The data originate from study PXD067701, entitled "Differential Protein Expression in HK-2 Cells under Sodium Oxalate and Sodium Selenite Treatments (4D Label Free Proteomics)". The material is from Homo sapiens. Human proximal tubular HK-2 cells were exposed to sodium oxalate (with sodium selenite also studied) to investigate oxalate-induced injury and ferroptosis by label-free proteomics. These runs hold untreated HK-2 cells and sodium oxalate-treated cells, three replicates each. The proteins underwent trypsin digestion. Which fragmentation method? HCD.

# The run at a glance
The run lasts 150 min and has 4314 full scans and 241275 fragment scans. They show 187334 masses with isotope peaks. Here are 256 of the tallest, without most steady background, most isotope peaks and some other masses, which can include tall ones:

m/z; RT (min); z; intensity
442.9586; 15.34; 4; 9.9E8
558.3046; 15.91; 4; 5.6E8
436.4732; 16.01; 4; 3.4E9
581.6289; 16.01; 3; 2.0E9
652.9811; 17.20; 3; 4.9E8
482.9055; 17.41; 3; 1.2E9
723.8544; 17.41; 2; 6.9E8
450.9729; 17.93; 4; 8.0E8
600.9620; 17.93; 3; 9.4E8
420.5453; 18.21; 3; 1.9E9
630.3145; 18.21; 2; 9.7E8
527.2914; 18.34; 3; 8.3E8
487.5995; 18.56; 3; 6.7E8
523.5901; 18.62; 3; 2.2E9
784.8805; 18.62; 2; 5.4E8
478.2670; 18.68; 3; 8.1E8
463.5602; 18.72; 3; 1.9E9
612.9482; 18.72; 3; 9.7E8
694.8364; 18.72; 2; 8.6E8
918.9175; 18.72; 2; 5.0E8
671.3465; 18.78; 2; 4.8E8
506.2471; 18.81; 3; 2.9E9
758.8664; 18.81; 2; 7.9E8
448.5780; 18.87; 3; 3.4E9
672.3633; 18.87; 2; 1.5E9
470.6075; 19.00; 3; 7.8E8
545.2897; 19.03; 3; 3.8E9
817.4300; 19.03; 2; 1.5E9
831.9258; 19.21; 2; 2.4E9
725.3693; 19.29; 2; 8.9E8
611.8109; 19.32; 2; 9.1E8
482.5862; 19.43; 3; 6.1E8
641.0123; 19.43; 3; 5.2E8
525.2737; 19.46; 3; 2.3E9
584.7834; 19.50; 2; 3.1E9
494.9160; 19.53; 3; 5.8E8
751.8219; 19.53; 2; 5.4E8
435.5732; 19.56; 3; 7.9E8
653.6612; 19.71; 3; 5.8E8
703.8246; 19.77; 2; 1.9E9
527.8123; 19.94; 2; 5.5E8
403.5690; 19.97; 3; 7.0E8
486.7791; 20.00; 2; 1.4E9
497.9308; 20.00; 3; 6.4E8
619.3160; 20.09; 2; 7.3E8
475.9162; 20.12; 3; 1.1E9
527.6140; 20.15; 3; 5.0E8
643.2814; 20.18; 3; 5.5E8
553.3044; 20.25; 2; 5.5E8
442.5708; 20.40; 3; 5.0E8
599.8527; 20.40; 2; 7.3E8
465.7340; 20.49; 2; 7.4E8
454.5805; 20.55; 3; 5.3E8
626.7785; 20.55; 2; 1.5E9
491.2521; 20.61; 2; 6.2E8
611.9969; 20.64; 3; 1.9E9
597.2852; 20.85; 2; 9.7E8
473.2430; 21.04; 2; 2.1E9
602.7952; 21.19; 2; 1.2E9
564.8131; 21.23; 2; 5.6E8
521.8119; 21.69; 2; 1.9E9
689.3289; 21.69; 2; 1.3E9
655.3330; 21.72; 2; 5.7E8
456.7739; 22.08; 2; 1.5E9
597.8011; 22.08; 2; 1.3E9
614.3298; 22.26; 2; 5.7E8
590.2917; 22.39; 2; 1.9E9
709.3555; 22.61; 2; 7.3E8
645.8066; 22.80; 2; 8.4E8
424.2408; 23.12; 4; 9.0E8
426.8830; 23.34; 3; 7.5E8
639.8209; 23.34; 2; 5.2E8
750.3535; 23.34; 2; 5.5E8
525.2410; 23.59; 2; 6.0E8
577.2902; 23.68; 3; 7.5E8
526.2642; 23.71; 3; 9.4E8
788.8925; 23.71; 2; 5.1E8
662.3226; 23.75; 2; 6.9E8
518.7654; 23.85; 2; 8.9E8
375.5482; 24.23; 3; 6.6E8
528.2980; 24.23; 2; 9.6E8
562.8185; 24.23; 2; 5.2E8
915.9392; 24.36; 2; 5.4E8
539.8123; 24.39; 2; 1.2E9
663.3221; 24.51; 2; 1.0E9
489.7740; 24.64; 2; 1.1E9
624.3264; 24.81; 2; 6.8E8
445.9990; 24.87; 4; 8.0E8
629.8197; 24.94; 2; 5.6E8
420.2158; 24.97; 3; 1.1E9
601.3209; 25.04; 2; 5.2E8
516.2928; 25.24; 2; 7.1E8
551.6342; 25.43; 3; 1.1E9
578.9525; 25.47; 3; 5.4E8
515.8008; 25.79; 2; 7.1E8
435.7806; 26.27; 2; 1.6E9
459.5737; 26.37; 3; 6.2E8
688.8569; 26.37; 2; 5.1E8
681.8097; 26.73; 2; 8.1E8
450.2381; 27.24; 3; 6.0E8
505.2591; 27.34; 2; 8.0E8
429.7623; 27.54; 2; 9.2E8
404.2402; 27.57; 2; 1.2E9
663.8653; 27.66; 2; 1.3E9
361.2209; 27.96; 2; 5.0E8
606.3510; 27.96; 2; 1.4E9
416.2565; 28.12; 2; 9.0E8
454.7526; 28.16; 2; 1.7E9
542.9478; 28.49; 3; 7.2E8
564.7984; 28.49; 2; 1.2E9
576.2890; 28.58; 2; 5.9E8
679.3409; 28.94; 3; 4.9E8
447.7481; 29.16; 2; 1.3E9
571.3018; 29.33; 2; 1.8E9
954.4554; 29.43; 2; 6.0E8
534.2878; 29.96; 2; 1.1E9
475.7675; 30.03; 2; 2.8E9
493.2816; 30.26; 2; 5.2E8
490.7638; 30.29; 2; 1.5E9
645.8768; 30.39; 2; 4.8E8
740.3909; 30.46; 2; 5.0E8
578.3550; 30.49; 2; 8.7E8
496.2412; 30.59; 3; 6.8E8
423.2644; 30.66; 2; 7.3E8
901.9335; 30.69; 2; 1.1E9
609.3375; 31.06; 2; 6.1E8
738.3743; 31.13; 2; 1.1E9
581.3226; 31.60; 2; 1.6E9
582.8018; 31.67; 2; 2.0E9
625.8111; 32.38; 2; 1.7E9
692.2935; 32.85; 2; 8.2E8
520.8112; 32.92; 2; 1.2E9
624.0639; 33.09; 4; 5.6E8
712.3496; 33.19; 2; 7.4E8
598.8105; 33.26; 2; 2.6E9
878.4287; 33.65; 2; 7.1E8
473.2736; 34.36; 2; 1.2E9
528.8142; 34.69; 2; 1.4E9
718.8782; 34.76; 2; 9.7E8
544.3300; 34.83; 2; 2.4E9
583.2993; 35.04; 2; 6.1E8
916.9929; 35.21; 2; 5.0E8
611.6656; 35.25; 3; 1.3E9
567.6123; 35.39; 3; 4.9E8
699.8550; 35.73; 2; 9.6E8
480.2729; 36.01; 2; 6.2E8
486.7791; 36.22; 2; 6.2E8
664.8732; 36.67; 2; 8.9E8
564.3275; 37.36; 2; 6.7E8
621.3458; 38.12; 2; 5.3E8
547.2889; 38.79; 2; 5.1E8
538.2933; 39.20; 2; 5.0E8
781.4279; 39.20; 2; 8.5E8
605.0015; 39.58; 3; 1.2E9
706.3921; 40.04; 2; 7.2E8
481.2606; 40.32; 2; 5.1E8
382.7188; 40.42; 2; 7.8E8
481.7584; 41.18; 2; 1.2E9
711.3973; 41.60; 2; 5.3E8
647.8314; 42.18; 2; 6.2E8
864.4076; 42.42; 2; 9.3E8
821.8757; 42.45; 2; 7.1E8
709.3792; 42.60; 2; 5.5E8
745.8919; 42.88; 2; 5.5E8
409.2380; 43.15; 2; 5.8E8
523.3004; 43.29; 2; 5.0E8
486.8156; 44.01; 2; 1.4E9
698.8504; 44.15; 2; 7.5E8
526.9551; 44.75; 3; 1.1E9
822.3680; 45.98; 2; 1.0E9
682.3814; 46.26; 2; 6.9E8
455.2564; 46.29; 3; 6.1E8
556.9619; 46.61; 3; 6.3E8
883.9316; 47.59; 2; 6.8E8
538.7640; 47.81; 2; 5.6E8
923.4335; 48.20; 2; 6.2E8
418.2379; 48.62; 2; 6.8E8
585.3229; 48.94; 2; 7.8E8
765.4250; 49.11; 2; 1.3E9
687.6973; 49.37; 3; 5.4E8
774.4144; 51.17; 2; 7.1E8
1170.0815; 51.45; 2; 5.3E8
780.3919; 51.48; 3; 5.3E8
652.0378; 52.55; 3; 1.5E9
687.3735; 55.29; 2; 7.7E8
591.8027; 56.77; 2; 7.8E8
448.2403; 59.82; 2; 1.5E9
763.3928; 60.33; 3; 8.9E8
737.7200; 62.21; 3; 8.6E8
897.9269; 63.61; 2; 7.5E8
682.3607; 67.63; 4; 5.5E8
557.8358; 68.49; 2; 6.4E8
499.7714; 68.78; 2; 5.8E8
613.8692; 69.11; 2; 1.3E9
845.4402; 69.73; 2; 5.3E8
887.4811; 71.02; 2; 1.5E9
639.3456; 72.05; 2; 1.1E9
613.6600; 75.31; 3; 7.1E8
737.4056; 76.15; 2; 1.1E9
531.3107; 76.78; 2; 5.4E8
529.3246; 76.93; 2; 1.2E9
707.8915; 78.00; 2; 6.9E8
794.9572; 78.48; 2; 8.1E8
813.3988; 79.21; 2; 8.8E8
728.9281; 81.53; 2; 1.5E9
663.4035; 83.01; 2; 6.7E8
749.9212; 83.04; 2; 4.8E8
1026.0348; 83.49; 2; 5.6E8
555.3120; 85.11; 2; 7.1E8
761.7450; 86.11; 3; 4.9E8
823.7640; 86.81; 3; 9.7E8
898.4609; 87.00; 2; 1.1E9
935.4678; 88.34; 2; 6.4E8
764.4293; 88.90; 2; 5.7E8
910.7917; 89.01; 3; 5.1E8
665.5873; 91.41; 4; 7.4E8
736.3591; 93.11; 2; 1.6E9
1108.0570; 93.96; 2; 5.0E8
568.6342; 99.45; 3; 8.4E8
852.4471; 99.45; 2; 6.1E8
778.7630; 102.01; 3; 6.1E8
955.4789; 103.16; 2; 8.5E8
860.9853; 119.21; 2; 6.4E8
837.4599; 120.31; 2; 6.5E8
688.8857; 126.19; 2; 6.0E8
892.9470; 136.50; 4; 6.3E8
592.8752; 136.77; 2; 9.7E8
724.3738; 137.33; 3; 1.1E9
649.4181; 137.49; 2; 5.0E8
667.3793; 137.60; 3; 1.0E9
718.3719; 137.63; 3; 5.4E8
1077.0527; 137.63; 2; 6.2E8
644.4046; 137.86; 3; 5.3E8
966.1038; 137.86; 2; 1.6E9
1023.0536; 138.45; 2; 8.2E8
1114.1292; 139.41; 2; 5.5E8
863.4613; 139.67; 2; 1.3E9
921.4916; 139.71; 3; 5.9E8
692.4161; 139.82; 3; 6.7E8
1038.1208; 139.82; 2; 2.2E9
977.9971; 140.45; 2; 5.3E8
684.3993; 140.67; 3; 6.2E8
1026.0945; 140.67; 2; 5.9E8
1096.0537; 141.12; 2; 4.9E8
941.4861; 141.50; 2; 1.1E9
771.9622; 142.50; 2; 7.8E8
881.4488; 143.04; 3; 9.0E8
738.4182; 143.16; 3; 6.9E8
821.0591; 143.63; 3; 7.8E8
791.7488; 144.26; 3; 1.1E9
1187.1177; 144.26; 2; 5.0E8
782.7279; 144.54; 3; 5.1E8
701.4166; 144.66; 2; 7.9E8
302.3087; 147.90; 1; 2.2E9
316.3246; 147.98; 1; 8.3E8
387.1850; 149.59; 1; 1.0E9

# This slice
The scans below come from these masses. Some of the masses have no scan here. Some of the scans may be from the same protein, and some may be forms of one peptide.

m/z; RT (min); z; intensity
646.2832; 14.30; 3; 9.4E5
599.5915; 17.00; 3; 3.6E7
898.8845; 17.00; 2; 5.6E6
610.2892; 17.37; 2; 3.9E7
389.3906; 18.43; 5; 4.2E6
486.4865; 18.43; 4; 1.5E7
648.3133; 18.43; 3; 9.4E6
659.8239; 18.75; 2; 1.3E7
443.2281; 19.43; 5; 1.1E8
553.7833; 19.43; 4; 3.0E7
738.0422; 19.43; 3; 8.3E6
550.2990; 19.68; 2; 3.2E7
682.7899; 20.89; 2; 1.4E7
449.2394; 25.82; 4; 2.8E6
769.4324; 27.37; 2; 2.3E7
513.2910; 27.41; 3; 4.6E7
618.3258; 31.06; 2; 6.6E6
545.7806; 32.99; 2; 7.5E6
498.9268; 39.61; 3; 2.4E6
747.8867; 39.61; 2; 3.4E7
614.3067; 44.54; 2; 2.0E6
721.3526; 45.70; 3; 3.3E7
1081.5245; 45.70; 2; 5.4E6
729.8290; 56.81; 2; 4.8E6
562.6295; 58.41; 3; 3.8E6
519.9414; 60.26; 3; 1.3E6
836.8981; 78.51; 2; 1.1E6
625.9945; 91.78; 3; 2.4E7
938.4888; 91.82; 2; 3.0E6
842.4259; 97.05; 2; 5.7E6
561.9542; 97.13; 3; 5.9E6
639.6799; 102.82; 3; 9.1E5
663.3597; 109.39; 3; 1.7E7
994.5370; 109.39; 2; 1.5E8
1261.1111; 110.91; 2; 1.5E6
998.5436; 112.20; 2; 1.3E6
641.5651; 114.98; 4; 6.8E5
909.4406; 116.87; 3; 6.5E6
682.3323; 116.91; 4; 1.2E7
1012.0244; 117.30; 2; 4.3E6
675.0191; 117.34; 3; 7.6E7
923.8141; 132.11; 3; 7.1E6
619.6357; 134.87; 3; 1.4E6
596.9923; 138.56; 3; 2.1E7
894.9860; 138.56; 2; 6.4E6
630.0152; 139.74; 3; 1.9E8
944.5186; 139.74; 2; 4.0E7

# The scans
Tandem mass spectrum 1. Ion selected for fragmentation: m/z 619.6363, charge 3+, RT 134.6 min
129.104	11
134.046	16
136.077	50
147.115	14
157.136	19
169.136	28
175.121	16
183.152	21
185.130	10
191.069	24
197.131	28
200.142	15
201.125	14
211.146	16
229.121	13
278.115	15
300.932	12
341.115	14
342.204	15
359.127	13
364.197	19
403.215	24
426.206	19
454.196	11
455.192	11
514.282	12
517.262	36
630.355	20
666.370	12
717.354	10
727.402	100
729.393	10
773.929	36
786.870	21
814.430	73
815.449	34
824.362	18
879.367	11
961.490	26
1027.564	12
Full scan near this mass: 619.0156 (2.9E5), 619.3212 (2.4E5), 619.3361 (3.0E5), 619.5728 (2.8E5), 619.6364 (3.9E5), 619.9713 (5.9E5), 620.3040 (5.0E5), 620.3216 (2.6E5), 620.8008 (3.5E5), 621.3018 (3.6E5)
Peptide candidates:
- ENDIYNFFSPLNPMR, probability 90%
Matched peaks:
ion	m/z
y6	727.402
y7	814.430
imm. Y	136.077
y4	517.262
y8	961.490
y3	403.215
internal PL-CO	183.152
y5	630.355
y6++	364.197
y1	175.121
internal PL	211.146
internal YN	278.115
internal DI-CO	201.125
b3-H2O	341.115
b3	359.127
internal DI	229.121
b4-H2O	454.196
b7-NH3	879.367

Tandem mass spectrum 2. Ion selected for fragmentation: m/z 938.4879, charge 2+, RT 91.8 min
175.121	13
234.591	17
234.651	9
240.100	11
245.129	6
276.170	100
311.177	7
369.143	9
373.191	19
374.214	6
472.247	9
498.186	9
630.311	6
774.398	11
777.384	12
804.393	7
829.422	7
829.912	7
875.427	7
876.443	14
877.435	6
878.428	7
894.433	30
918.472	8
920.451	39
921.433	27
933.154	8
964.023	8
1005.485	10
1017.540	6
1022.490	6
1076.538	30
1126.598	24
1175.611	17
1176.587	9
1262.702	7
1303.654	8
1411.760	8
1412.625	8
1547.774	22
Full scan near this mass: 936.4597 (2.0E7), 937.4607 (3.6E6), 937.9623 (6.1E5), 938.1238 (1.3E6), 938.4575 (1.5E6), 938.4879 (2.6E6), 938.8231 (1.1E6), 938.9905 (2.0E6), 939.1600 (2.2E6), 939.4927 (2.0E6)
Peptide candidates:
- LSQPFQVAEVFTGHMGK, probability 99%
Matched peaks:
ion	m/z
y10	1076.538
y14	1547.774
internal QPF	373.191
y11	1175.611
y8	876.443
y7	777.384
y14++	774.398
y9	1005.485
y4	472.247
y12	1303.654
y15-H2O++	829.422
y15-NH3++	829.912
b3-H2O	311.177
y6	630.311

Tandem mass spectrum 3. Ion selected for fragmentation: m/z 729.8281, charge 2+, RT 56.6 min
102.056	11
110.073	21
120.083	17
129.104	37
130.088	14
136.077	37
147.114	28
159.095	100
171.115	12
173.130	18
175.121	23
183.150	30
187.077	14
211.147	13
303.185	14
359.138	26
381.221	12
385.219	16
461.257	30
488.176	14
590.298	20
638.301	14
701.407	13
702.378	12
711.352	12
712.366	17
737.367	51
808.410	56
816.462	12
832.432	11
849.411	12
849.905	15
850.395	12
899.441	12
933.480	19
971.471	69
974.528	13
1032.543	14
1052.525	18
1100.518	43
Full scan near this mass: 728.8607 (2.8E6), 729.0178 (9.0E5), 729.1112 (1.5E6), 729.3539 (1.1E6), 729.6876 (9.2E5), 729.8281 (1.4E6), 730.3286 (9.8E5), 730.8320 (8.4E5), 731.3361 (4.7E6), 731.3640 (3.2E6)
Peptide candidates:
- DGWEYAFEGTAGR, probability 99%
Matched peaks:
ion	m/z
imm. W	159.095
y9	971.471
y8	808.410
y7	737.367
y10	1100.518
imm. Y	136.077
y5	461.257
b3	359.138
y1	175.121
y6	590.298
imm. F	120.083
y3	303.185
imm. E	102.056

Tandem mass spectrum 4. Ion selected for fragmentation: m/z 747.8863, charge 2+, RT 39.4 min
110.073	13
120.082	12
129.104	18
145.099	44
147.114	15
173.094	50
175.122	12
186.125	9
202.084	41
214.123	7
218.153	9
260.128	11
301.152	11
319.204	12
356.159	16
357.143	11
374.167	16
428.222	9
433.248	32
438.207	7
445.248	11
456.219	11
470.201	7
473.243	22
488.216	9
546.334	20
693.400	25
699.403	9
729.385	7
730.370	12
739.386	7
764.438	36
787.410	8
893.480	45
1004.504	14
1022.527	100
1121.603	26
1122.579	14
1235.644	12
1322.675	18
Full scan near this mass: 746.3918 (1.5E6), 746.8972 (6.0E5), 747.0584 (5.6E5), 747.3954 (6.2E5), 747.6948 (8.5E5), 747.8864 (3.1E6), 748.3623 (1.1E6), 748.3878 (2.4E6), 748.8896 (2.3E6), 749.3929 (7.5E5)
Peptide candidates:
- TASNVEEAFINTAK, probability 99%
Matched peaks:
ion	m/z
y9	1022.527
b2	173.094
y8	893.480
a2	145.099
internal SN	202.084
y7	764.438
y4	433.248
y10	1121.603
y6	693.400
b5	473.243
y5	546.334
y12	1322.675
y1-H2O	129.104
b4	374.167
b4-H2O	356.159
y1	147.114
y9-H2O	1004.504
imm. F	120.082
y3	319.204
y11	1235.644
b4-NH3	357.143
internal SNV	301.152
a5	445.248
b3	260.128
b5-NH3	456.219
y2	218.153
internal NV-CO	186.125
internal NV	214.123

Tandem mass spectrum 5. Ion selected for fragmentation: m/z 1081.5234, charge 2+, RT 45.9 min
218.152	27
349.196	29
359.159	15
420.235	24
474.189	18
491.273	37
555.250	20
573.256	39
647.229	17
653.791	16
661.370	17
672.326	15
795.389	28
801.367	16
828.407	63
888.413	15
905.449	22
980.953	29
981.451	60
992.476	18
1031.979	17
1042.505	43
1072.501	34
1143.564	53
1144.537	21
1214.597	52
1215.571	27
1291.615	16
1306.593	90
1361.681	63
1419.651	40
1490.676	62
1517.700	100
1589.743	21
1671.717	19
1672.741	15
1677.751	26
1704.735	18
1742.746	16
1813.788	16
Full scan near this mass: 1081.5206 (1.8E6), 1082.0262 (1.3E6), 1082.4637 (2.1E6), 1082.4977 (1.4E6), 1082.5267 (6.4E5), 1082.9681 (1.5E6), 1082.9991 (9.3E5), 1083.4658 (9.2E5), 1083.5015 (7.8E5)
Peptide candidates:
- VTGEADVEFATHEDAVAAMAK, probability 99%
Matched peaks:
ion	m/z
y13	1361.681
y14	1490.676
y19++	981.451
y11	1143.564
y12	1214.597
y10	1042.505
b6	573.256
y5	491.273
prec-H2O++	1072.501
y3	349.196
y15++	795.389
y2	218.152
y4	420.235
y9	905.449
y15	1589.743
b6-H2O	555.250
b16	1671.717
y7	661.370
y20++	1031.979
b18	1813.788
b8	801.367
b7	672.326
y17++	888.413
internal TGEA	359.159

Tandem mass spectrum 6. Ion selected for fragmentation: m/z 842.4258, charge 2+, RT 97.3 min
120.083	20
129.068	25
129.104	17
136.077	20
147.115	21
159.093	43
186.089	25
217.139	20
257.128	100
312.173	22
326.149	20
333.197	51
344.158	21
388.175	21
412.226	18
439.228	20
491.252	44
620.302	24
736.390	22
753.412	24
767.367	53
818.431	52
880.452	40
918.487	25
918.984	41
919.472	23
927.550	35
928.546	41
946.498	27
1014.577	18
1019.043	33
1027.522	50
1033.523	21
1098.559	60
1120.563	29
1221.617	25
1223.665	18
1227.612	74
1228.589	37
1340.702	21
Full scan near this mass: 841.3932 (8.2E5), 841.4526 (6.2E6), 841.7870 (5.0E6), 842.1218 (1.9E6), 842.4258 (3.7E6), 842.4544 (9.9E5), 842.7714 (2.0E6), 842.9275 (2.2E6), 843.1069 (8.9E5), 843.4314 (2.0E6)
Peptide candidates:
- AANSLEAFIFETQDK, probability 99%
Matched peaks:
ion	m/z
b3	257.128
y10	1227.612
y9	1098.559
y6	767.367
y8	1027.522
y4	491.252
y7	880.452
internal AN	186.089
y5	620.302
b4	344.158
y1	147.115
b4-H2O	326.149
imm. F	120.083
y1-H2O	129.104
Apparently also in the isolation window: QLLHNFPPDQLTSSGAPFWSGPK (3+), giving b6 753.412, y7 818.431, y10 1033.523, y11 1120.563

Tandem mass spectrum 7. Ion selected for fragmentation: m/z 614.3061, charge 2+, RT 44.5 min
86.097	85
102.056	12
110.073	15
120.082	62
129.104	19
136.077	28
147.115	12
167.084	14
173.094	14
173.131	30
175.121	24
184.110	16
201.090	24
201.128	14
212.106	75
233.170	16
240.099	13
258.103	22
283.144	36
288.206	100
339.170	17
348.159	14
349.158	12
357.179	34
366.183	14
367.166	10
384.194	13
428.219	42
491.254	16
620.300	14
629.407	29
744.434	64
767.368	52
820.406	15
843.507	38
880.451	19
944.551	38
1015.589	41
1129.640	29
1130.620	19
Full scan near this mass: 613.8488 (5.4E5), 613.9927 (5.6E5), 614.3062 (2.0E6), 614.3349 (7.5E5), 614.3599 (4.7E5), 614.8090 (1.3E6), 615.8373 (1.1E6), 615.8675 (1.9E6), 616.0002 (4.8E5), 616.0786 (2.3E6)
Relative to scan 6, the neutral mass is about 456.24 Da lighter. Shared peaks include that scan's y1, y4, y5, y6 and y7.
Peptide candidates:
- EAFIFETQDK, probability 99%
Matched peaks:
ion	m/z
imm. L/I	86.097
imm. F	120.082
y6	767.368
b2	201.090
y1-H2O	129.104
y7	880.451
y4	491.254
b7-H2O	820.406
b3	348.159
a2	173.094
y5	620.300
a1	102.056
y1	147.115

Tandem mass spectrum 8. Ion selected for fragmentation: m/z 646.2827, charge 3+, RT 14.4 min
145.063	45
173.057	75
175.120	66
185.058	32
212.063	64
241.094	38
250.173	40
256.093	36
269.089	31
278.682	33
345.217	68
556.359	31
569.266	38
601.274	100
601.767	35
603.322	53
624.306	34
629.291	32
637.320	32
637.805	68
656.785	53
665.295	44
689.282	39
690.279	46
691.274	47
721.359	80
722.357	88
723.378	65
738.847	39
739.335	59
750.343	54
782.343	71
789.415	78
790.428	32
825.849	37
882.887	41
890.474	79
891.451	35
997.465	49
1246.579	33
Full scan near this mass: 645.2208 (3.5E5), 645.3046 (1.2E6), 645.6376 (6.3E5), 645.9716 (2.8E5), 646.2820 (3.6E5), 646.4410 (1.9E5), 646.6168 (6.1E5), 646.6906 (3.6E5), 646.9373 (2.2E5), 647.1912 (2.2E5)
Peptide candidates:
- GDGGSSFQSTTGHC[Carbamidomethyl]VHM[Oxidation]R, probability 75%
Matched peaks:
ion	m/z
y10++	601.274
b2	173.057
y13++	782.343
y1	175.120
b3-H2O	212.063
y11-NH3++	656.785
b14++	690.279
a2	145.063
y11++	665.295
y16++	882.887
y10-CH4SO++	569.266
y14++	825.849
b4-H2O	269.089

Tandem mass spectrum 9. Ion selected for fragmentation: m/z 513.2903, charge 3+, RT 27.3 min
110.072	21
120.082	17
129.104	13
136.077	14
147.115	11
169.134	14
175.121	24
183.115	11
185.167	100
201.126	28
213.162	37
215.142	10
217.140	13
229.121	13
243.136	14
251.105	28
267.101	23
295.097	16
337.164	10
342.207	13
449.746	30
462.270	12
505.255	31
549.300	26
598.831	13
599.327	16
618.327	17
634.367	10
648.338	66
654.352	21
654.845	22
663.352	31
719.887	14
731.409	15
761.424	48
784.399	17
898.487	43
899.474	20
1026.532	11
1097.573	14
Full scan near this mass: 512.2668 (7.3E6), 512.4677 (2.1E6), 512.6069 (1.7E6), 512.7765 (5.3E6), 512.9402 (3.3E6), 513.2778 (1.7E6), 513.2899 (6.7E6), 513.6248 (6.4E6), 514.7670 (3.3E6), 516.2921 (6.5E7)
Peptide candidates:
- VLEVAQHLGESTVR, probability 99%
Matched peaks:
ion	m/z
a2	185.167
y6	648.338
y7	761.424
y8	898.487
b2	213.162
y12++	663.352
y8++	449.746
internal TV	201.126
y10++	549.300
y1	175.121
y12-NH3++	654.845
y12-H2O++	654.352
imm. H	110.072
y11++ 13C	599.327
y13++	719.887
y10	1097.573
internal LE	243.136
internal EV	229.121
y11++	598.831
b3	342.207
y4	462.270
y9	1026.532
internal TV-H2O	183.115
internal LE-CO	215.142
internal AQH	337.164

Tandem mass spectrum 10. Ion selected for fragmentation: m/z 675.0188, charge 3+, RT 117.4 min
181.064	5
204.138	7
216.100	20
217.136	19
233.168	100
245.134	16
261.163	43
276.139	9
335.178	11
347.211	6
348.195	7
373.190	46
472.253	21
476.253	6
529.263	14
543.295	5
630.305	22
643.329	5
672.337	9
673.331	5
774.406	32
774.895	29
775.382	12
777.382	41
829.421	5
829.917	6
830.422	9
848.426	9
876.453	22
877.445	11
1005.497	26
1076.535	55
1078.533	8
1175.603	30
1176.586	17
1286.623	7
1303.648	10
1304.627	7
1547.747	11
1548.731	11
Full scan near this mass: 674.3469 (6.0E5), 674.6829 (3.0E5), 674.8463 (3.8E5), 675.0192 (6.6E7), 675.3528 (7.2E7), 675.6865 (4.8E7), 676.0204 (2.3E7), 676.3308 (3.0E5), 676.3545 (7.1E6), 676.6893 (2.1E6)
Against scan 2, the neutral mass is about 147.07 Da heavier. Recurring here: that scan's y6, y7, y8, y9, y10, y11, y12 and y14++.
Peptide candidates:
- FLSQPFQVAEVFTGHMGK, probability 99%
Matched peaks:
ion	m/z
a2	233.168
y10	1076.535
internal QPF	373.190
b2	261.163
y7	777.382
y14++	774.406
y11	1175.603
y9	1005.497
y8	876.453
y6	630.305
internal SQ	216.100
internal PF-CO	217.136
internal PF	245.134
y5	529.263
y3	335.178
y12	1303.648
b7	848.426
b7-H2O	830.422
internal FQ	276.139
b3	348.195
y12-NH3	1286.623
y2	204.138
y15-NH3++	829.917
b4	476.253
y15-H2O++	829.421
y12-H2O++	643.329
internal PFQVA	543.295

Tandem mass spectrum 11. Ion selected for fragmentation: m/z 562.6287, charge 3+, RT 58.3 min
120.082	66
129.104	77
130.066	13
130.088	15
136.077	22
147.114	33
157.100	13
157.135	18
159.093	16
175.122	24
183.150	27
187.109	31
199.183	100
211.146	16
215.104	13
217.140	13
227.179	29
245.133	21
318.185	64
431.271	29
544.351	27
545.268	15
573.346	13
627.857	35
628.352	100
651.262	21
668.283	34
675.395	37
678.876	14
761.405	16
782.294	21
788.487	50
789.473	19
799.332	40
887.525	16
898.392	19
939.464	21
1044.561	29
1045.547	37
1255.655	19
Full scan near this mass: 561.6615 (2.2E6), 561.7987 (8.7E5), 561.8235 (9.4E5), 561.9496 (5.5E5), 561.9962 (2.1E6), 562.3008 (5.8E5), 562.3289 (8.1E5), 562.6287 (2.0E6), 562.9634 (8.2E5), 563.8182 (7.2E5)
Peptide candidates:
- QHSNSNMVIMLIGNK, probability 90%
Matched peaks:
ion	m/z
y1-H2O	129.104
b7	799.332
y6	675.395
b6	668.283
y1	147.114
y4	431.271
y5	544.351
b6-NH3	651.262
b7-NH3	782.294
b8	898.392
y1-NH3	130.088

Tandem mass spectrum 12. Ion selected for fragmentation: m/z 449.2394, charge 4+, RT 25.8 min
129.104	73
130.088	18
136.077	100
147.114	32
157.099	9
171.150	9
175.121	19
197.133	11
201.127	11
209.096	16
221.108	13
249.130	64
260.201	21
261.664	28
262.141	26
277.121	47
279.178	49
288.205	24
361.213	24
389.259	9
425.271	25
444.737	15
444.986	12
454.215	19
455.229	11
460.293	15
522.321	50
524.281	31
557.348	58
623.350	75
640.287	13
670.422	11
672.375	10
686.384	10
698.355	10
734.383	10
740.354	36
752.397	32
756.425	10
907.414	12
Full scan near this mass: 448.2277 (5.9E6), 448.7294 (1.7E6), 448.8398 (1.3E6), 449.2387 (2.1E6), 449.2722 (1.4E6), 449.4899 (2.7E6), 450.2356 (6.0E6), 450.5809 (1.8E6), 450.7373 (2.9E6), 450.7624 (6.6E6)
Peptide candidates:
- EHERPEFIAYPHLR, probability 85%
Matched peaks:
ion	m/z
imm. Y	136.077
y4	522.321
y4++	261.664
y3	425.271
y2	288.205
y1	175.121
b7-H2O++	454.215
prec-H2O++++	444.737
b7-H2O	907.414
prec-NH3++++	444.986
y6	756.425

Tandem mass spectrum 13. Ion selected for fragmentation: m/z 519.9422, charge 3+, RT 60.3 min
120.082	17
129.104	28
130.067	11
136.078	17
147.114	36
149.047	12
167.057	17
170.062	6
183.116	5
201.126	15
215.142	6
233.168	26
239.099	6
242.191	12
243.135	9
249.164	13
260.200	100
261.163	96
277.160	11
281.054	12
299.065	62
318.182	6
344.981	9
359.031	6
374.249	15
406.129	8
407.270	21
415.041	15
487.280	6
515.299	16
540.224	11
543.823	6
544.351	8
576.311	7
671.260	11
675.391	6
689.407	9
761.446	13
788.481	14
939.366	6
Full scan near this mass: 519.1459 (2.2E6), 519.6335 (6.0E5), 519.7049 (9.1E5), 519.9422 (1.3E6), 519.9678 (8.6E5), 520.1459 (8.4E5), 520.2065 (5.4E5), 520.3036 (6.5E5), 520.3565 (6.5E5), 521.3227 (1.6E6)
Against scan 11, the neutral mass is about 128.06 Da lighter. Recurring here: scan 11's y1, y5 and y6. Moved by the same mass: that scan's b6 to 540.224 (b5 here), b7 to 671.260 (b6 here).
Peptide candidates:
- HSNSNMVIMLIGNK, probability 90%
Matched peaks:
ion	m/z
y2	261.163
y1	147.114
y1-H2O	129.104
y7	788.481
b5	540.224
b6	671.260
y5	544.351
y6	675.391
y3	318.182

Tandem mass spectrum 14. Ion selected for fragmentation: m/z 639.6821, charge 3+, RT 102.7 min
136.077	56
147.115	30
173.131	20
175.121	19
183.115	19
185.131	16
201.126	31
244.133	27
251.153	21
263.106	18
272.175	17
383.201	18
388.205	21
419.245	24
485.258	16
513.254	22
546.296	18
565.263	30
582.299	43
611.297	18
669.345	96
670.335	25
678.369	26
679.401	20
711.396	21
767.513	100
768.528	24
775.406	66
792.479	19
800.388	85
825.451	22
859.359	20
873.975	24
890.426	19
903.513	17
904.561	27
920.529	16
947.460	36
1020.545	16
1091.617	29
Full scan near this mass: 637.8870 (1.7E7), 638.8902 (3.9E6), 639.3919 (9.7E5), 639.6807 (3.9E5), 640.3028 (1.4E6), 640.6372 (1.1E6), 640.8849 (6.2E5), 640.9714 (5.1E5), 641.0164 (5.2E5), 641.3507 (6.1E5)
Peptide candidates:
- IAELGIYPAVDPLDSTSR, probability 80%
Matched peaks:
ion	m/z
y7	775.406
imm. Y	136.077
y5	565.263
y7++	388.205
y8	890.426
y1	175.121
b2	185.131

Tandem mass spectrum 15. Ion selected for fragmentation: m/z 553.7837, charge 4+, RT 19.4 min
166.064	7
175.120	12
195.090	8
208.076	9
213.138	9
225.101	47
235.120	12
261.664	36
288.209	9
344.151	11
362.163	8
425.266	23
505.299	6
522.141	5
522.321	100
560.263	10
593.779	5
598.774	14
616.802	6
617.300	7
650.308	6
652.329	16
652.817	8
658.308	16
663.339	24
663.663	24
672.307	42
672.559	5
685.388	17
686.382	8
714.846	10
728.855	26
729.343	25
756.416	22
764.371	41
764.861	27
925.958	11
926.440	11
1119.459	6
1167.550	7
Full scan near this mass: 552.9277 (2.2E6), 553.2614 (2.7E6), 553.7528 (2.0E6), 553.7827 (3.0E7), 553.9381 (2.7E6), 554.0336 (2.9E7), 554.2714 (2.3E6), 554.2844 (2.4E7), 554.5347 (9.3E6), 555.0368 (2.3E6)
Relative to scan 12, this peptide measures about 418.18 Da heavier. The peaks in common include that scan's y1, y2, y3, y4, y4++ and y6.
Peptide candidates:
- SHHGEHERPEFIAYPHLR, probability 99%
Matched peaks:
ion	m/z
y4	522.321
b2	225.101
b11++	672.307
b13++	764.371
y4++	261.664
b12++	728.855
y16+++	663.339
y3	425.266
y6	756.416
y5	685.388
b10++	598.774
internal PH	235.120
y1	175.120
y15++	925.958
b3-H2O	344.151
y3++	213.138
y2	288.209
internal HG	195.090
b3	362.163
y4-NH3	505.299

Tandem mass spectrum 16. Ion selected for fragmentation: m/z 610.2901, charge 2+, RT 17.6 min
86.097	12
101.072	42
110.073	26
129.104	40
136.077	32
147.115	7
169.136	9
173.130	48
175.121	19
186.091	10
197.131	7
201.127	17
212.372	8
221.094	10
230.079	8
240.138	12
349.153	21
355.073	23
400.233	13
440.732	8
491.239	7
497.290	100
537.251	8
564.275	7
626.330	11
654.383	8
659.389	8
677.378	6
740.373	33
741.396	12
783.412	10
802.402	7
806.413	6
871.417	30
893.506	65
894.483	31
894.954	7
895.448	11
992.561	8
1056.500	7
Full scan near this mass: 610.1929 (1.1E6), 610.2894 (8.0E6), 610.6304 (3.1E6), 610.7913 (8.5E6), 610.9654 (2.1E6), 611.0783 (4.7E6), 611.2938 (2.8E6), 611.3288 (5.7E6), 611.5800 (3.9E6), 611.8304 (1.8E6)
Peptide candidates:
- YGQMNEPPGAR, probability 99%
Matched peaks:
ion	m/z
y5	497.290
imm. Q	101.072
y7	740.373
imm. Y	136.077
y8	871.417
b3	349.153
y1	175.121
y4	400.233
y6	626.330
b2	221.094
y9-H2O++	491.239
y10	1056.500

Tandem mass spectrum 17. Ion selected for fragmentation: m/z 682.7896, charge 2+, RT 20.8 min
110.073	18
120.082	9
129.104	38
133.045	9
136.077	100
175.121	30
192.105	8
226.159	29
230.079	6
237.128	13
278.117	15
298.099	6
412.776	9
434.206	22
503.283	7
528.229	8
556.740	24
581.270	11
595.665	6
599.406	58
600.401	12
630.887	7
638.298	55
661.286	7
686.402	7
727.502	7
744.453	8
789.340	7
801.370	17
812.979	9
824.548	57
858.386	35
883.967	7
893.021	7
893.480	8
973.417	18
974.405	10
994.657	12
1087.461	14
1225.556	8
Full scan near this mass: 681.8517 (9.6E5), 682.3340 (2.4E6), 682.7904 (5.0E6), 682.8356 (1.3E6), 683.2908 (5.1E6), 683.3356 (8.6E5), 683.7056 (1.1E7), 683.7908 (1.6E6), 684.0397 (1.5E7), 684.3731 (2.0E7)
Peptide candidates:
- GGYNDGYGFGSDR, probability 99%
Matched peaks:
ion	m/z
imm. Y	136.077
y6	638.298
y8	858.386
y1	175.121
y4	434.206
y9	973.417
y7	801.370
b3	278.117
y10	1087.461
y5	581.270
imm. F	120.082
internal ND	230.079

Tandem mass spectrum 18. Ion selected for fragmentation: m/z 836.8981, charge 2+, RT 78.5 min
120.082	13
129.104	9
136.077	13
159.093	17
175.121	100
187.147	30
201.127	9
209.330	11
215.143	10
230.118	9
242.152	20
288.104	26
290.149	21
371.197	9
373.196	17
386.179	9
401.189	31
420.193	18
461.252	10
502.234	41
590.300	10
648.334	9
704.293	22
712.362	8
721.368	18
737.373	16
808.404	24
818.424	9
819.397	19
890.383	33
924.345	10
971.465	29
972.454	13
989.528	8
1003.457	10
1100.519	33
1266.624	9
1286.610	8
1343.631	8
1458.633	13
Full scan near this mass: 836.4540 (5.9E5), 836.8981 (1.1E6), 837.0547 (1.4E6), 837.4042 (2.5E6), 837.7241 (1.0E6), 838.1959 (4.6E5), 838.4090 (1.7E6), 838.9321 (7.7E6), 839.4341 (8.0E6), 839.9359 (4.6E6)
Relative to scan 3, the neutral mass is about 214.14 Da heavier. Shared peaks include scan 3's y1, y5, y6, y7, y8, y9 and y10.
Peptide candidates:
- TLDGWEYAFEGTAGR, probability 99%
Matched peaks:
ion	m/z
y1	175.121
y10	1100.519
a2	187.147
y9	971.465
y8	808.404
imm. W	159.093
y7	737.373
y13	1458.633
imm. F	120.082
imm. Y	136.077
y5	461.252
y6	590.300
b2	215.143
internal GTA	230.118
y12	1343.631
y11	1286.610

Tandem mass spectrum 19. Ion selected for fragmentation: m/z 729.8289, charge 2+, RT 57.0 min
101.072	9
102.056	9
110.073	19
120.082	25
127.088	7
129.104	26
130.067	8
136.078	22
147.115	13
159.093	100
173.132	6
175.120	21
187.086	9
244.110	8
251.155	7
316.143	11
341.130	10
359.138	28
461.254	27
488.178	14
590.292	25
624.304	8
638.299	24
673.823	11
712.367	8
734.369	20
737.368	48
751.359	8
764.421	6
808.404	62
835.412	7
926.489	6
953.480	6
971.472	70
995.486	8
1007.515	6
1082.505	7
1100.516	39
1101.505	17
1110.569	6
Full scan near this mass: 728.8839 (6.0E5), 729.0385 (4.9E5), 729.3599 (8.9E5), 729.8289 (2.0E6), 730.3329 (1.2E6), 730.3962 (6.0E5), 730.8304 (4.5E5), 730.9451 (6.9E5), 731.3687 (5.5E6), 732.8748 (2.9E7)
Same precursor as scan 3 and at about the same time. The peaks in common include scan 3's b3, y1, y5, y6, y7, y8, y9 and y10.
Peptide candidates:
- DGWEYAFEGTAGR, probability 99%
Matched peaks:
ion	m/z
imm. W	159.093
y9	971.472
y8	808.404
y7	737.368
y10	1100.516
b3	359.138
y5	461.254
imm. F	120.082
y6	590.292
imm. Y	136.078
y1	175.120
b4	488.178
b3-H2O	341.130
imm. E	102.056
internal GW	244.110
y10-H2O	1082.505

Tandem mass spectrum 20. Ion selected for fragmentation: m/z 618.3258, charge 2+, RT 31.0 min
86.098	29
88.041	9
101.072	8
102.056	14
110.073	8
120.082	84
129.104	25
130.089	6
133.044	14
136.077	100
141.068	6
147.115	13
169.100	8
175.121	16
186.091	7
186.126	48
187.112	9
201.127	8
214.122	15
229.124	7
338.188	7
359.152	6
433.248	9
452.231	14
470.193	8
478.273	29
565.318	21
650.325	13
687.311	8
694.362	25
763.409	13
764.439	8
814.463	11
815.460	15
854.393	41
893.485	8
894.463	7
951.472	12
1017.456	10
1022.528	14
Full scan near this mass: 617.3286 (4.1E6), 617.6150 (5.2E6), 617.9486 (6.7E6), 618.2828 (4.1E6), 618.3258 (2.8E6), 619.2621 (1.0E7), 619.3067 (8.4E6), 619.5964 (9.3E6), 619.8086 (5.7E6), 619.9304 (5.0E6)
Relative to scan 4, the neutral mass is about 259.12 Da lighter. Shared peaks include scan 4's y1, y4, y7, y8 and y9. Moved by the same mass: scan 4's b5 to 214.122 (b2 here).
Peptide candidates:
- NVEEAFINTAK, probability 90%
Matched peaks:
ion	m/z
imm. F	120.082
a2	186.126
imm. L/I	86.098
y1-H2O	129.104
b2	214.122
y9	1022.528
imm. E	102.056
y1	147.115
y4	433.248
y8	893.485
y7	764.439
y2-NH3	201.127
y1-NH3	130.089

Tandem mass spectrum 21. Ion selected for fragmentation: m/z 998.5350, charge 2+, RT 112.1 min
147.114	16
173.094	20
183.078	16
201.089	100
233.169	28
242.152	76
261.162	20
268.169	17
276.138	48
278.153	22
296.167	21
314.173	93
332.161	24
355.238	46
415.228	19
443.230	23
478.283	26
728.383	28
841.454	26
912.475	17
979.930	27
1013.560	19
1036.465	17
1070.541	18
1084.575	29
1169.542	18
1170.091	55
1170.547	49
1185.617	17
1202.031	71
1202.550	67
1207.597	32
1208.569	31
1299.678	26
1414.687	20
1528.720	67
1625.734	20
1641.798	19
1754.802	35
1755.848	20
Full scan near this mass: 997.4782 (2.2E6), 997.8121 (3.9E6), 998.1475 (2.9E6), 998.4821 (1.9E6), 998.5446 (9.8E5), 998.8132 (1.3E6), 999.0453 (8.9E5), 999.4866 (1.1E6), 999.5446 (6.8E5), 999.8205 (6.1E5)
Peptide candidates:
- LQLINDNTATALSYGVFR, probability 90%
Matched peaks:
ion	m/z
b2	242.152
y14	1528.720
b3	355.238
b10	1084.575
y6	728.383
y7	841.454
y4	478.283
y12	1299.678
y13	1414.687
y15	1641.798
y9	1013.560
y11	1185.617
b8	912.475

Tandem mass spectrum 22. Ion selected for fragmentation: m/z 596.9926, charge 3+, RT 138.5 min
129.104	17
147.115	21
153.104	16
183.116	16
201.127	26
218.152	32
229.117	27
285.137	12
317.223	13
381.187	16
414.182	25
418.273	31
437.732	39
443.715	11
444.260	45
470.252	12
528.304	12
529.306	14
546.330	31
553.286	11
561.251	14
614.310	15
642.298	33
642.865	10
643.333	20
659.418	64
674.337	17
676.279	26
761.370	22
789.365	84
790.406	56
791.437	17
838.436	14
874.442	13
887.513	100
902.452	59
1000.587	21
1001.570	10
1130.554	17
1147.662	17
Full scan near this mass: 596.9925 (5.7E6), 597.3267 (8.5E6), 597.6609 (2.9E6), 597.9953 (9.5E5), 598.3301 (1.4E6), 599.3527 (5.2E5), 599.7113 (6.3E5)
Peptide candidates:
- LDFEHFLPMLQTVAK, probability 99%
Matched peaks:
ion	m/z
y8	887.513
b6	789.365
y6	659.418
b7	902.452
y8++	444.260
b5	642.298
y2	218.152
y5	546.330
y4	418.273
b2	229.117
a2	201.127
internal FEH	414.182
a6	761.370
y1	147.115
y9	1000.587
b9	1130.554
y10	1147.662
y1-H2O	129.104
internal FEHF	561.251
y5-NH3	529.306
y14++	838.436
y3	317.223
internal PMLQ	470.252
internal HF	285.137
y11++	642.865

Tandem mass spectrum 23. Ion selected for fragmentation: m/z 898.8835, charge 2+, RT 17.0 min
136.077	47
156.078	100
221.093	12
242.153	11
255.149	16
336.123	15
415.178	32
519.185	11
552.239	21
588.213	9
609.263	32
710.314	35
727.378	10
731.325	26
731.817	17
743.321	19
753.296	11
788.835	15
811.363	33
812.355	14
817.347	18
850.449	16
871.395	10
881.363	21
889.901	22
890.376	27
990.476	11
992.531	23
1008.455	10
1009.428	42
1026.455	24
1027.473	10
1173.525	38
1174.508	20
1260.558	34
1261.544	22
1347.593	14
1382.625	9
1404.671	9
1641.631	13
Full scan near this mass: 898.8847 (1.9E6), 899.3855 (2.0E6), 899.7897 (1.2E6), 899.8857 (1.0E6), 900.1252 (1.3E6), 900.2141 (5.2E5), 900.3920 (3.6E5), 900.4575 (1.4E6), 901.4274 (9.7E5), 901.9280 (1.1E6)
Peptide candidates:
- YGDGGSSFQSTTGHC[Carbamidomethyl]VH, probability 99%
Matched peaks:
ion	m/z
y1	156.078
imm. Y	136.077
y9-NH3	1009.428
y10	1173.525
y6	710.314
y11	1260.558
y7	811.363
y5	609.263
y3	415.178
y14++	731.325
y9	1026.455
y4	552.239
y16++	817.347
y2	255.149
b3	336.123
y15++	788.835
y12	1347.593
b2	221.093
b8-H2O	753.296
b6-H2O	519.185

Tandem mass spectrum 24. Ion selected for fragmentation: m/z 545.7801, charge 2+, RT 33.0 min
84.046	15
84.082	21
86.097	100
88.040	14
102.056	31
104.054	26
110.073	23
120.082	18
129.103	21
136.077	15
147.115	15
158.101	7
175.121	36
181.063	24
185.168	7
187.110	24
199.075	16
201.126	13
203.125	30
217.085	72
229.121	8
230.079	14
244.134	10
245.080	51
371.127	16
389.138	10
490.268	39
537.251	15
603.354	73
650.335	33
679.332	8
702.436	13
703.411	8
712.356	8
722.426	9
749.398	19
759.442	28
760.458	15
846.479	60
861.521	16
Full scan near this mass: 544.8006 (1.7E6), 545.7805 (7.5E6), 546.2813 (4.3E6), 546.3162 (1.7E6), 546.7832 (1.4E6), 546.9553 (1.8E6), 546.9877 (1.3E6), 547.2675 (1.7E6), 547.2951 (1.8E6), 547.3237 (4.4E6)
Peptide candidates:
- DESGVLSLDR, probability 99%
Matched peaks:
ion	m/z
imm. L/I	86.097
y5	603.354
a2	217.085
y8	846.479
b2	245.080
y4	490.268
y1	175.121
imm. E	102.056
y7	759.442
b4-H2O	371.127
imm. E-H2O	84.046
a1	88.040
internal LS	201.126
internal SGV	244.134
b4	389.138
internal LD	229.121

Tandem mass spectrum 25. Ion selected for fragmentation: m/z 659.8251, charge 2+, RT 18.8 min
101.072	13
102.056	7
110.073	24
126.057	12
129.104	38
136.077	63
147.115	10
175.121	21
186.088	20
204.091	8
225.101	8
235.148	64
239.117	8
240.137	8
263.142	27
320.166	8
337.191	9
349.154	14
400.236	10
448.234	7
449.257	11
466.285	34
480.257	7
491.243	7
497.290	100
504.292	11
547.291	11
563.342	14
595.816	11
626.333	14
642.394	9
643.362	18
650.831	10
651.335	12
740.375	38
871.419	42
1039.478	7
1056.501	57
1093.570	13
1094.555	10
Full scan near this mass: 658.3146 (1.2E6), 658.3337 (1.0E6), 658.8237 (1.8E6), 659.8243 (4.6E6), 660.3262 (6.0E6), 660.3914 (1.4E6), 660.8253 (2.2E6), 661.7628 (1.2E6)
Against scan 16, this peptide measures about 99.07 Da heavier. Recurring here: that scan's y1, y4, y5, y6, y7, y8 and y10. Moved by the same mass: scan 16's b2 to 320.166 (b3 here).
Peptide candidates:
- VYGQMNEPPGAR, probability 99%
Matched peaks:
ion	m/z
y5	497.290
a2	235.148
imm. Y	136.077
y10	1056.501
y8	871.419
y7	740.375
b2	263.142
y1	175.121
internal GQ	186.088
internal YGQ	349.154
y6	626.333
imm. Q	101.072
y4	400.236
b3	320.166
imm. E	102.056
y9-H2O++	491.243
y10-NH3	1039.478
y5-NH3	480.257

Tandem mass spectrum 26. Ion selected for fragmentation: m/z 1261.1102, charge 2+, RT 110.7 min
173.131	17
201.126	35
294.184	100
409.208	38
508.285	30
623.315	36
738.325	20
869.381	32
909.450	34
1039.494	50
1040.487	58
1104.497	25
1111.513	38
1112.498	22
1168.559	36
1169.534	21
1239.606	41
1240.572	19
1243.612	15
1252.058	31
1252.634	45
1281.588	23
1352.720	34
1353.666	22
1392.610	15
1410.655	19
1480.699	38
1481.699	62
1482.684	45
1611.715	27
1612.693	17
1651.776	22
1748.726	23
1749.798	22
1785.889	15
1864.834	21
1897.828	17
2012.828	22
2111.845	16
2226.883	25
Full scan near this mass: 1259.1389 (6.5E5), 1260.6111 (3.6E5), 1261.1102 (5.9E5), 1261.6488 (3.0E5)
Peptide candidates:
- TVLSANADHMAQ[Deamidated]IEGLMDDVDFK, probability 90%
Matched peaks:
ion	m/z
y2	294.184
y13	1481.699
b10	1040.487
y9	1039.494
b14	1482.684
y3	409.208
b11	1111.513
y5	623.315
b2	201.126
b9	909.450
y7	869.381
prec-H2O++	1252.058
y4	508.285
y20++	1104.497
y11	1281.588
y15	1749.798
b13	1353.666
y16	1864.834
y6	738.325
b12	1240.572
y12	1410.655
y14	1612.693
a2	173.131
y12-H2O	1392.610

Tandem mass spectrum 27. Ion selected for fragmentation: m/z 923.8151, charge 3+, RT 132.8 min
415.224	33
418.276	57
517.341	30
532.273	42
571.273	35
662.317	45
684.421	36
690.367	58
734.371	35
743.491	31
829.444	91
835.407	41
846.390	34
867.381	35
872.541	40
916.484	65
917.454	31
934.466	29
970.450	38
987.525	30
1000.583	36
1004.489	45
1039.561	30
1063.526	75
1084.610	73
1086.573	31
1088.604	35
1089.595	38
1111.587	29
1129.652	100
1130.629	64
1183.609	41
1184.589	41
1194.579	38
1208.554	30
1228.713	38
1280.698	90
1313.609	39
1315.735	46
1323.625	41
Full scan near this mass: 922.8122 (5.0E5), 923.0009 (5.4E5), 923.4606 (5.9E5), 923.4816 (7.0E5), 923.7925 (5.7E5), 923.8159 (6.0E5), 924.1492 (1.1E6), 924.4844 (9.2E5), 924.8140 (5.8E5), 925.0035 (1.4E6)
Peptide candidates:
- APIHAEAPEFMEMSVEQEILVTGIK, probability 90%
Matched peaks:
ion	m/z
y10	1129.652
b10	1063.526
b7	690.367
y4	418.276
y12	1315.735
b12++	662.317
b10++	532.273
b12	1323.625
y8	872.541
y11	1228.713
b11	1194.579
y7	743.491
y5	517.341

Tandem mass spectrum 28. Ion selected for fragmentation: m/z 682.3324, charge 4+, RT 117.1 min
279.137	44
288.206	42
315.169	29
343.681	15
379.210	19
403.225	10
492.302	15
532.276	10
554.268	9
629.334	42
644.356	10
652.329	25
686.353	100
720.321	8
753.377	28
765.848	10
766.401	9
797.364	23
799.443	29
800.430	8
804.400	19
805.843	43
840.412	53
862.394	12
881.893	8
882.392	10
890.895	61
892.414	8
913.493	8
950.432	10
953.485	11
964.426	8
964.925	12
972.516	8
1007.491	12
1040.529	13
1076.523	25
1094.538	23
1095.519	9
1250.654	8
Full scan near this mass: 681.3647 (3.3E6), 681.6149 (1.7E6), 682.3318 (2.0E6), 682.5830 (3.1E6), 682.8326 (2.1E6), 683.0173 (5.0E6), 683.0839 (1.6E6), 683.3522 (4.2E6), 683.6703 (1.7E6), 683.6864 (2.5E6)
Peptide candidates:
- YSHDFNFHINYGDLGFLGPEDLR, probability 90%
Matched peaks:
ion	m/z
y6	686.353
b15++	890.895
b13++	805.843
y2	288.206
y5	629.334
y5++	315.169
y7	799.443
y6++	343.681
b16++ 13C	964.925
b14++	862.394
b15-NH3++	882.392
y4	532.276
y3	403.225
b15-H2O++	881.893
b16++	964.426
Apparently also in the isolation window: SGVDGPHFPLSLSTC[Carbamidomethyl]LFGR (3+), giving y3 379.210, y5 652.329, y6 753.377, b8 797.364, y7 840.412, y9 1040.529, b11 1094.538

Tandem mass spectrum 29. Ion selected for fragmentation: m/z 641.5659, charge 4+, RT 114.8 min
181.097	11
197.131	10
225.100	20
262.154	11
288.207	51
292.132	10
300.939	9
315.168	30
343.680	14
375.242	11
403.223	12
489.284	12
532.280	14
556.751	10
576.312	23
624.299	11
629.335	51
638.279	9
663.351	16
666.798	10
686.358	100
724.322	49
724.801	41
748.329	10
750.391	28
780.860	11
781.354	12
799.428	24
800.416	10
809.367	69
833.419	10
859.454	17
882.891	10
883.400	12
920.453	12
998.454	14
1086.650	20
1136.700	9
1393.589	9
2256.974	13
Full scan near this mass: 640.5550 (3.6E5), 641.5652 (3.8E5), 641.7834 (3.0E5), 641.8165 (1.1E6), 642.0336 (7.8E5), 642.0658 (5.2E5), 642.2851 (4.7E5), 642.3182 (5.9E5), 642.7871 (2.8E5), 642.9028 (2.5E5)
Relative to scan 28, this peptide measures about 163.07 Da lighter. The peaks in common include scan 28's y2, y3, y4, y5, y5++, y6, y6++ and y7. Moved by the same mass, divided by the ion's charge: scan 28's b13++ to 724.322 (b12++ here), b14++ to 780.860 (b13++ here), b15++ to 809.367 (b14++ here), b16++ to 882.891 (b15++ here).
Peptide candidates:
- SHDFNFHINYGDLGFLGPEDLR, probability 99%
Matched peaks:
ion	m/z
y6	686.358
b14++	809.367
y5	629.335
y2	288.207
b12++	724.322
y5++	315.168
y7	799.428
b2	225.100
y6++	343.680
y4	532.280
b8	998.454
b15++ 13C	883.400
b13++ 13C	781.354
y3	403.223
b13++	780.860
b15++	882.891
b11++	666.798
b9++	556.751
b10++	638.279

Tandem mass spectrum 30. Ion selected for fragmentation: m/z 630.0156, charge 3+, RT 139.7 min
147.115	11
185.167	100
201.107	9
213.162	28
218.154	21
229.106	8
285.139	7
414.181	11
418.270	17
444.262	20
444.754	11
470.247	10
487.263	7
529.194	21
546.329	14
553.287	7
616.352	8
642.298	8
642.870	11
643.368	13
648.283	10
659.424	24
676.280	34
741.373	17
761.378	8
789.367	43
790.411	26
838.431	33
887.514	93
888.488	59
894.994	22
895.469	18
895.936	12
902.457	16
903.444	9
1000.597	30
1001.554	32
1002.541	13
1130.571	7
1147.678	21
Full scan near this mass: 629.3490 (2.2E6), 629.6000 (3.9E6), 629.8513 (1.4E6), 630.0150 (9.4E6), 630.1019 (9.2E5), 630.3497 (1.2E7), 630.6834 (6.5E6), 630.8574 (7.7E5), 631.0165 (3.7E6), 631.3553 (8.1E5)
Against scan 22, this peptide measures about 99.07 Da heavier. Recurring here: scan 22's y5, y6, y8, y8++, y9, y10, y11++ and y14++. Shifted by that mass: that scan's b5 to 741.373 (b6 here).
Peptide candidates:
- VLDFEHFLPMLQTVAK, probability 99%
Matched peaks:
ion	m/z
a2	185.167
y8	887.514
y14++	838.431
y9	1000.597
b2	213.162
y6	659.424
y15++	894.994
y10	1147.678
y2	218.154
y8++	444.262
y4	418.270
b6	741.373
y5	546.329
y11++ 13C	643.368
y1	147.115
internal FEH	414.181
y11++	642.870
internal PMLQ	470.247
internal PM-CO	201.107
internal PM	229.106
internal HF	285.139

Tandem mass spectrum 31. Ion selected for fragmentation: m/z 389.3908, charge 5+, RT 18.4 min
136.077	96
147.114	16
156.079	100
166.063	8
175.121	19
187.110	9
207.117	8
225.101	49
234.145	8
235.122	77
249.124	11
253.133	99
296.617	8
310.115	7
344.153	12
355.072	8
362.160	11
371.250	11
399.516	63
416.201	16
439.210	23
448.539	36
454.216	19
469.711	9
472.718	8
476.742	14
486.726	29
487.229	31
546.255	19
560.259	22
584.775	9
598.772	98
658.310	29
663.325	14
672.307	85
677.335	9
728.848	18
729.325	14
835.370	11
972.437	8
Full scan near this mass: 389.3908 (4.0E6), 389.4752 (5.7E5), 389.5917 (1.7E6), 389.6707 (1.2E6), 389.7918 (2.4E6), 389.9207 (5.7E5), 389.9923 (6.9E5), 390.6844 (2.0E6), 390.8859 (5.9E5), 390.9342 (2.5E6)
Relative to scan 15, the neutral mass is about 269.19 Da lighter. Recurring here: that scan's b2, b3, b10++, b11++ and b12++. Moved by the same mass: that scan's y3 to 156.079 (y1 here), y4 to 253.133 (y2 here), y5 to 416.201 (y3 here).
Peptide candidates:
- SHHGEHERPEFIAYPH, probability 99%
Matched peaks:
ion	m/z
y1	156.079
y2	253.133
b10++	598.772
imm. Y	136.077
b11++	672.307
y2-H2O	235.122
b10+++	399.516
b2	225.101
b11+++	448.539
b12++	728.848
y3	416.201
b3-H2O	344.153
b3	362.160

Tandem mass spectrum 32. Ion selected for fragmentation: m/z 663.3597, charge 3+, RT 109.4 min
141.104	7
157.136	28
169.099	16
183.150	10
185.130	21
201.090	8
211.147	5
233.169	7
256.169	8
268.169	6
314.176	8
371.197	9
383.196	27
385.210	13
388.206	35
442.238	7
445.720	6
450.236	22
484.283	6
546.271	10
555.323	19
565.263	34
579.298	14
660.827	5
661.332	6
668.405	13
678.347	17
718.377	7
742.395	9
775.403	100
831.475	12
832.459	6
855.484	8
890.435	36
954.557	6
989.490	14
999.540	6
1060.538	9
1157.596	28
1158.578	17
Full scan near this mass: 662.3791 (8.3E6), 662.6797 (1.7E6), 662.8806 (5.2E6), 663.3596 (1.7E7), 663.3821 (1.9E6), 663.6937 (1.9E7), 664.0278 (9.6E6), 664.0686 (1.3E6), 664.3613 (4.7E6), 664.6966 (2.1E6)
Peptide candidates:
- AIAELGIYPAVDPLDSTSR, probability 99%
Matched peaks:
ion	m/z
y7	775.403
y8	890.435
y7++	388.206
y5	565.263
y11	1157.596
a2	157.136
internal PAVD	383.196
y4	450.236
b2	185.130
b6	555.323
y6	678.347
internal PA	169.099
y11++	579.298
y9	989.490
b4	385.210
b7	668.405
b8	831.475
internal PL-CO	183.150
internal AELG	371.197
y10	1060.538
internal AE	201.090
internal IAE	314.176
b3	256.169
internal PA-CO	141.104
y6-NH3	661.332
y8++	445.720
internal PAV	268.169
internal PL	211.147
y12++	660.827

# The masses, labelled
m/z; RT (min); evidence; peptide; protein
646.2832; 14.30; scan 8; GDGGSSFQSTTGHC[Carbamidomethyl]VHM[Oxidation]R (uncertain); HNRNPH2, if the peptide is right
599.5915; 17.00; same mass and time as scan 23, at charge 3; YGDGGSSFQSTTGHC[Carbamidomethyl]VH; HNRNPH2
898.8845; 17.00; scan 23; YGDGGSSFQSTTGHC[Carbamidomethyl]VH; HNRNPH2
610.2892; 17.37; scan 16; YGQMNEPPGAR; ATP5F1B
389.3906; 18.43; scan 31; SHHGEHERPEFIAYPH; COX6A1
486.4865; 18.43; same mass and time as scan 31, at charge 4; SHHGEHERPEFIAYPH; COX6A1
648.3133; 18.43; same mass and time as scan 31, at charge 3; SHHGEHERPEFIAYPH; COX6A1
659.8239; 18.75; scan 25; VYGQMNEPPGAR; ATP5F1B
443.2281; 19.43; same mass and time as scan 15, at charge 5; SHHGEHERPEFIAYPHLR; COX6A1
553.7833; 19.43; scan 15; SHHGEHERPEFIAYPHLR; COX6A1
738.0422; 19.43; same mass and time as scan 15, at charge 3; SHHGEHERPEFIAYPHLR; COX6A1
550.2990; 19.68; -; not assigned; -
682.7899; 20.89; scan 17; GGYNDGYGFGSDR; HNRNPH2
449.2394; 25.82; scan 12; EHERPEFIAYPHLR; COX6A1
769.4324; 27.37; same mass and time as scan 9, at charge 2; VLEVAQHLGESTVR; ATP5F1B
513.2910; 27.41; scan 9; VLEVAQHLGESTVR; ATP5F1B
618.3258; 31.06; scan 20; NVEEAFINTAK; RAB2A (or a close relative)
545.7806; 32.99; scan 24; DESGVLSLDR; HYOU1
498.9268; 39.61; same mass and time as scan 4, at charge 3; TASNVEEAFINTAK; RAB2A
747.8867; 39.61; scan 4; TASNVEEAFINTAK; RAB2A
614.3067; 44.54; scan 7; EAFIFETQDK; HYOU1
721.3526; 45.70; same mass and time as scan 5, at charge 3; VTGEADVEFATHEDAVAAMAK; HNRNPH2
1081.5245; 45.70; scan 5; VTGEADVEFATHEDAVAAMAK; HNRNPH2
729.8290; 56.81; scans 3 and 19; DGWEYAFEGTAGR; TM4SF18
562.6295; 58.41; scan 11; QHSNSNMVIMLIGNK; RAB2A
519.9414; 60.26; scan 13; HSNSNMVIMLIGNK; RAB2A
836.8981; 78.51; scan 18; TLDGWEYAFEGTAGR; TM4SF18
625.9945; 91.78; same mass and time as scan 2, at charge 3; LSQPFQVAEVFTGHMGK; ATP5F1B
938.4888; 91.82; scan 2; LSQPFQVAEVFTGHMGK; ATP5F1B
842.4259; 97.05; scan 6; AANSLEAFIFETQDK; HYOU1
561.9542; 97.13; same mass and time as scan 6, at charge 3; AANSLEAFIFETQDK; HYOU1
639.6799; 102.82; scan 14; IAELGIYPAVDPLDSTSR (uncertain); ATP5F1B, if the peptide is right
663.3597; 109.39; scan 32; AIAELGIYPAVDPLDSTSR; ATP5F1B
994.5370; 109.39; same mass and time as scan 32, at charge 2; AIAELGIYPAVDPLDSTSR; ATP5F1B
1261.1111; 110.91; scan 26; TVLSANADHMAQ[Deamidated]IEGLMDDVDFK; HYOU1
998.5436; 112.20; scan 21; LQLINDNTATALSYGVFR; HYOU1
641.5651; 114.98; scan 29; SHDFNFHINYGDLGFLGPEDLR; HYOU1
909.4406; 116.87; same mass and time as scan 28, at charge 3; YSHDFNFHINYGDLGFLGPEDLR; HYOU1
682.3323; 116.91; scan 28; YSHDFNFHINYGDLGFLGPEDLR; HYOU1
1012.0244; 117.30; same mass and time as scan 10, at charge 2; FLSQPFQVAEVFTGHMGK; ATP5F1B
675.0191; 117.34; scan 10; FLSQPFQVAEVFTGHMGK; ATP5F1B
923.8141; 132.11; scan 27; APIHAEAPEFMEMSVEQEILVTGIK; ATP5F1B
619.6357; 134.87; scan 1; ENDIYNFFSPLNPMR; HNRNPH2
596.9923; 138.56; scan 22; LDFEHFLPMLQTVAK; MYL6
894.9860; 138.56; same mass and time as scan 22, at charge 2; LDFEHFLPMLQTVAK; MYL6
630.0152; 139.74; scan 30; VLDFEHFLPMLQTVAK; MYL6
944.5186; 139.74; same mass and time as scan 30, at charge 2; VLDFEHFLPMLQTVAK; MYL6

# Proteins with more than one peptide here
- Scans 1, 5, 17 and 23: 4 peptides of Heterogeneous nuclear ribonucleoprotein H2 (HNRNPH2, P55795). These scans cover residues 247-259, 276-292, 302-316 and 327-347 of its 449 residues. Scan 8 may belong here too.
- Scans 2, 9, 10, 16, 25, 27 and 32: 7 peptides of ATP synthase F(1) complex subunit beta, mitochondrial (ATP5F1B, P06576). These scans cover residues 96-109, 164-188, 268-279, 388-406 and 463-480 of its 529 residues. Scan 14 may belong here too.
- Scans 3, 18 and 19: 2 peptides of Transmembrane 4 L6 family member 18 (TM4SF18, Q96CE8). These scans cover residues 123-137 of its 201 residues.
- Scans 4, 11, 13 and 20: 4 peptides of Ras-related protein Rab-2A (RAB2A, P61019). These scans cover residues 106-120 and 152-165 of its 212 residues. 1 of the peptides could also come from a close relative.
- Scans 6, 7, 21, 24, 26, 28 and 29: 7 peptides of Hypoxia up-regulated protein 1 (HYOU1, Q9Y4L1). These scans cover residues 200-217, 318-340, 487-509, 546-555 and 739-753 of its 999 residues.
- Scans 12, 15 and 31: 3 peptides of Cytochrome c oxidase subunit 6A1, mitochondrial (COX6A1, P12074). These scans cover residues 61-78 of its 109 residues.
- Scans 22 and 30: 2 peptides of Myosin light polypeptide 6 (MYL6, P60660). These scans cover residues 64-79 of its 151 residues.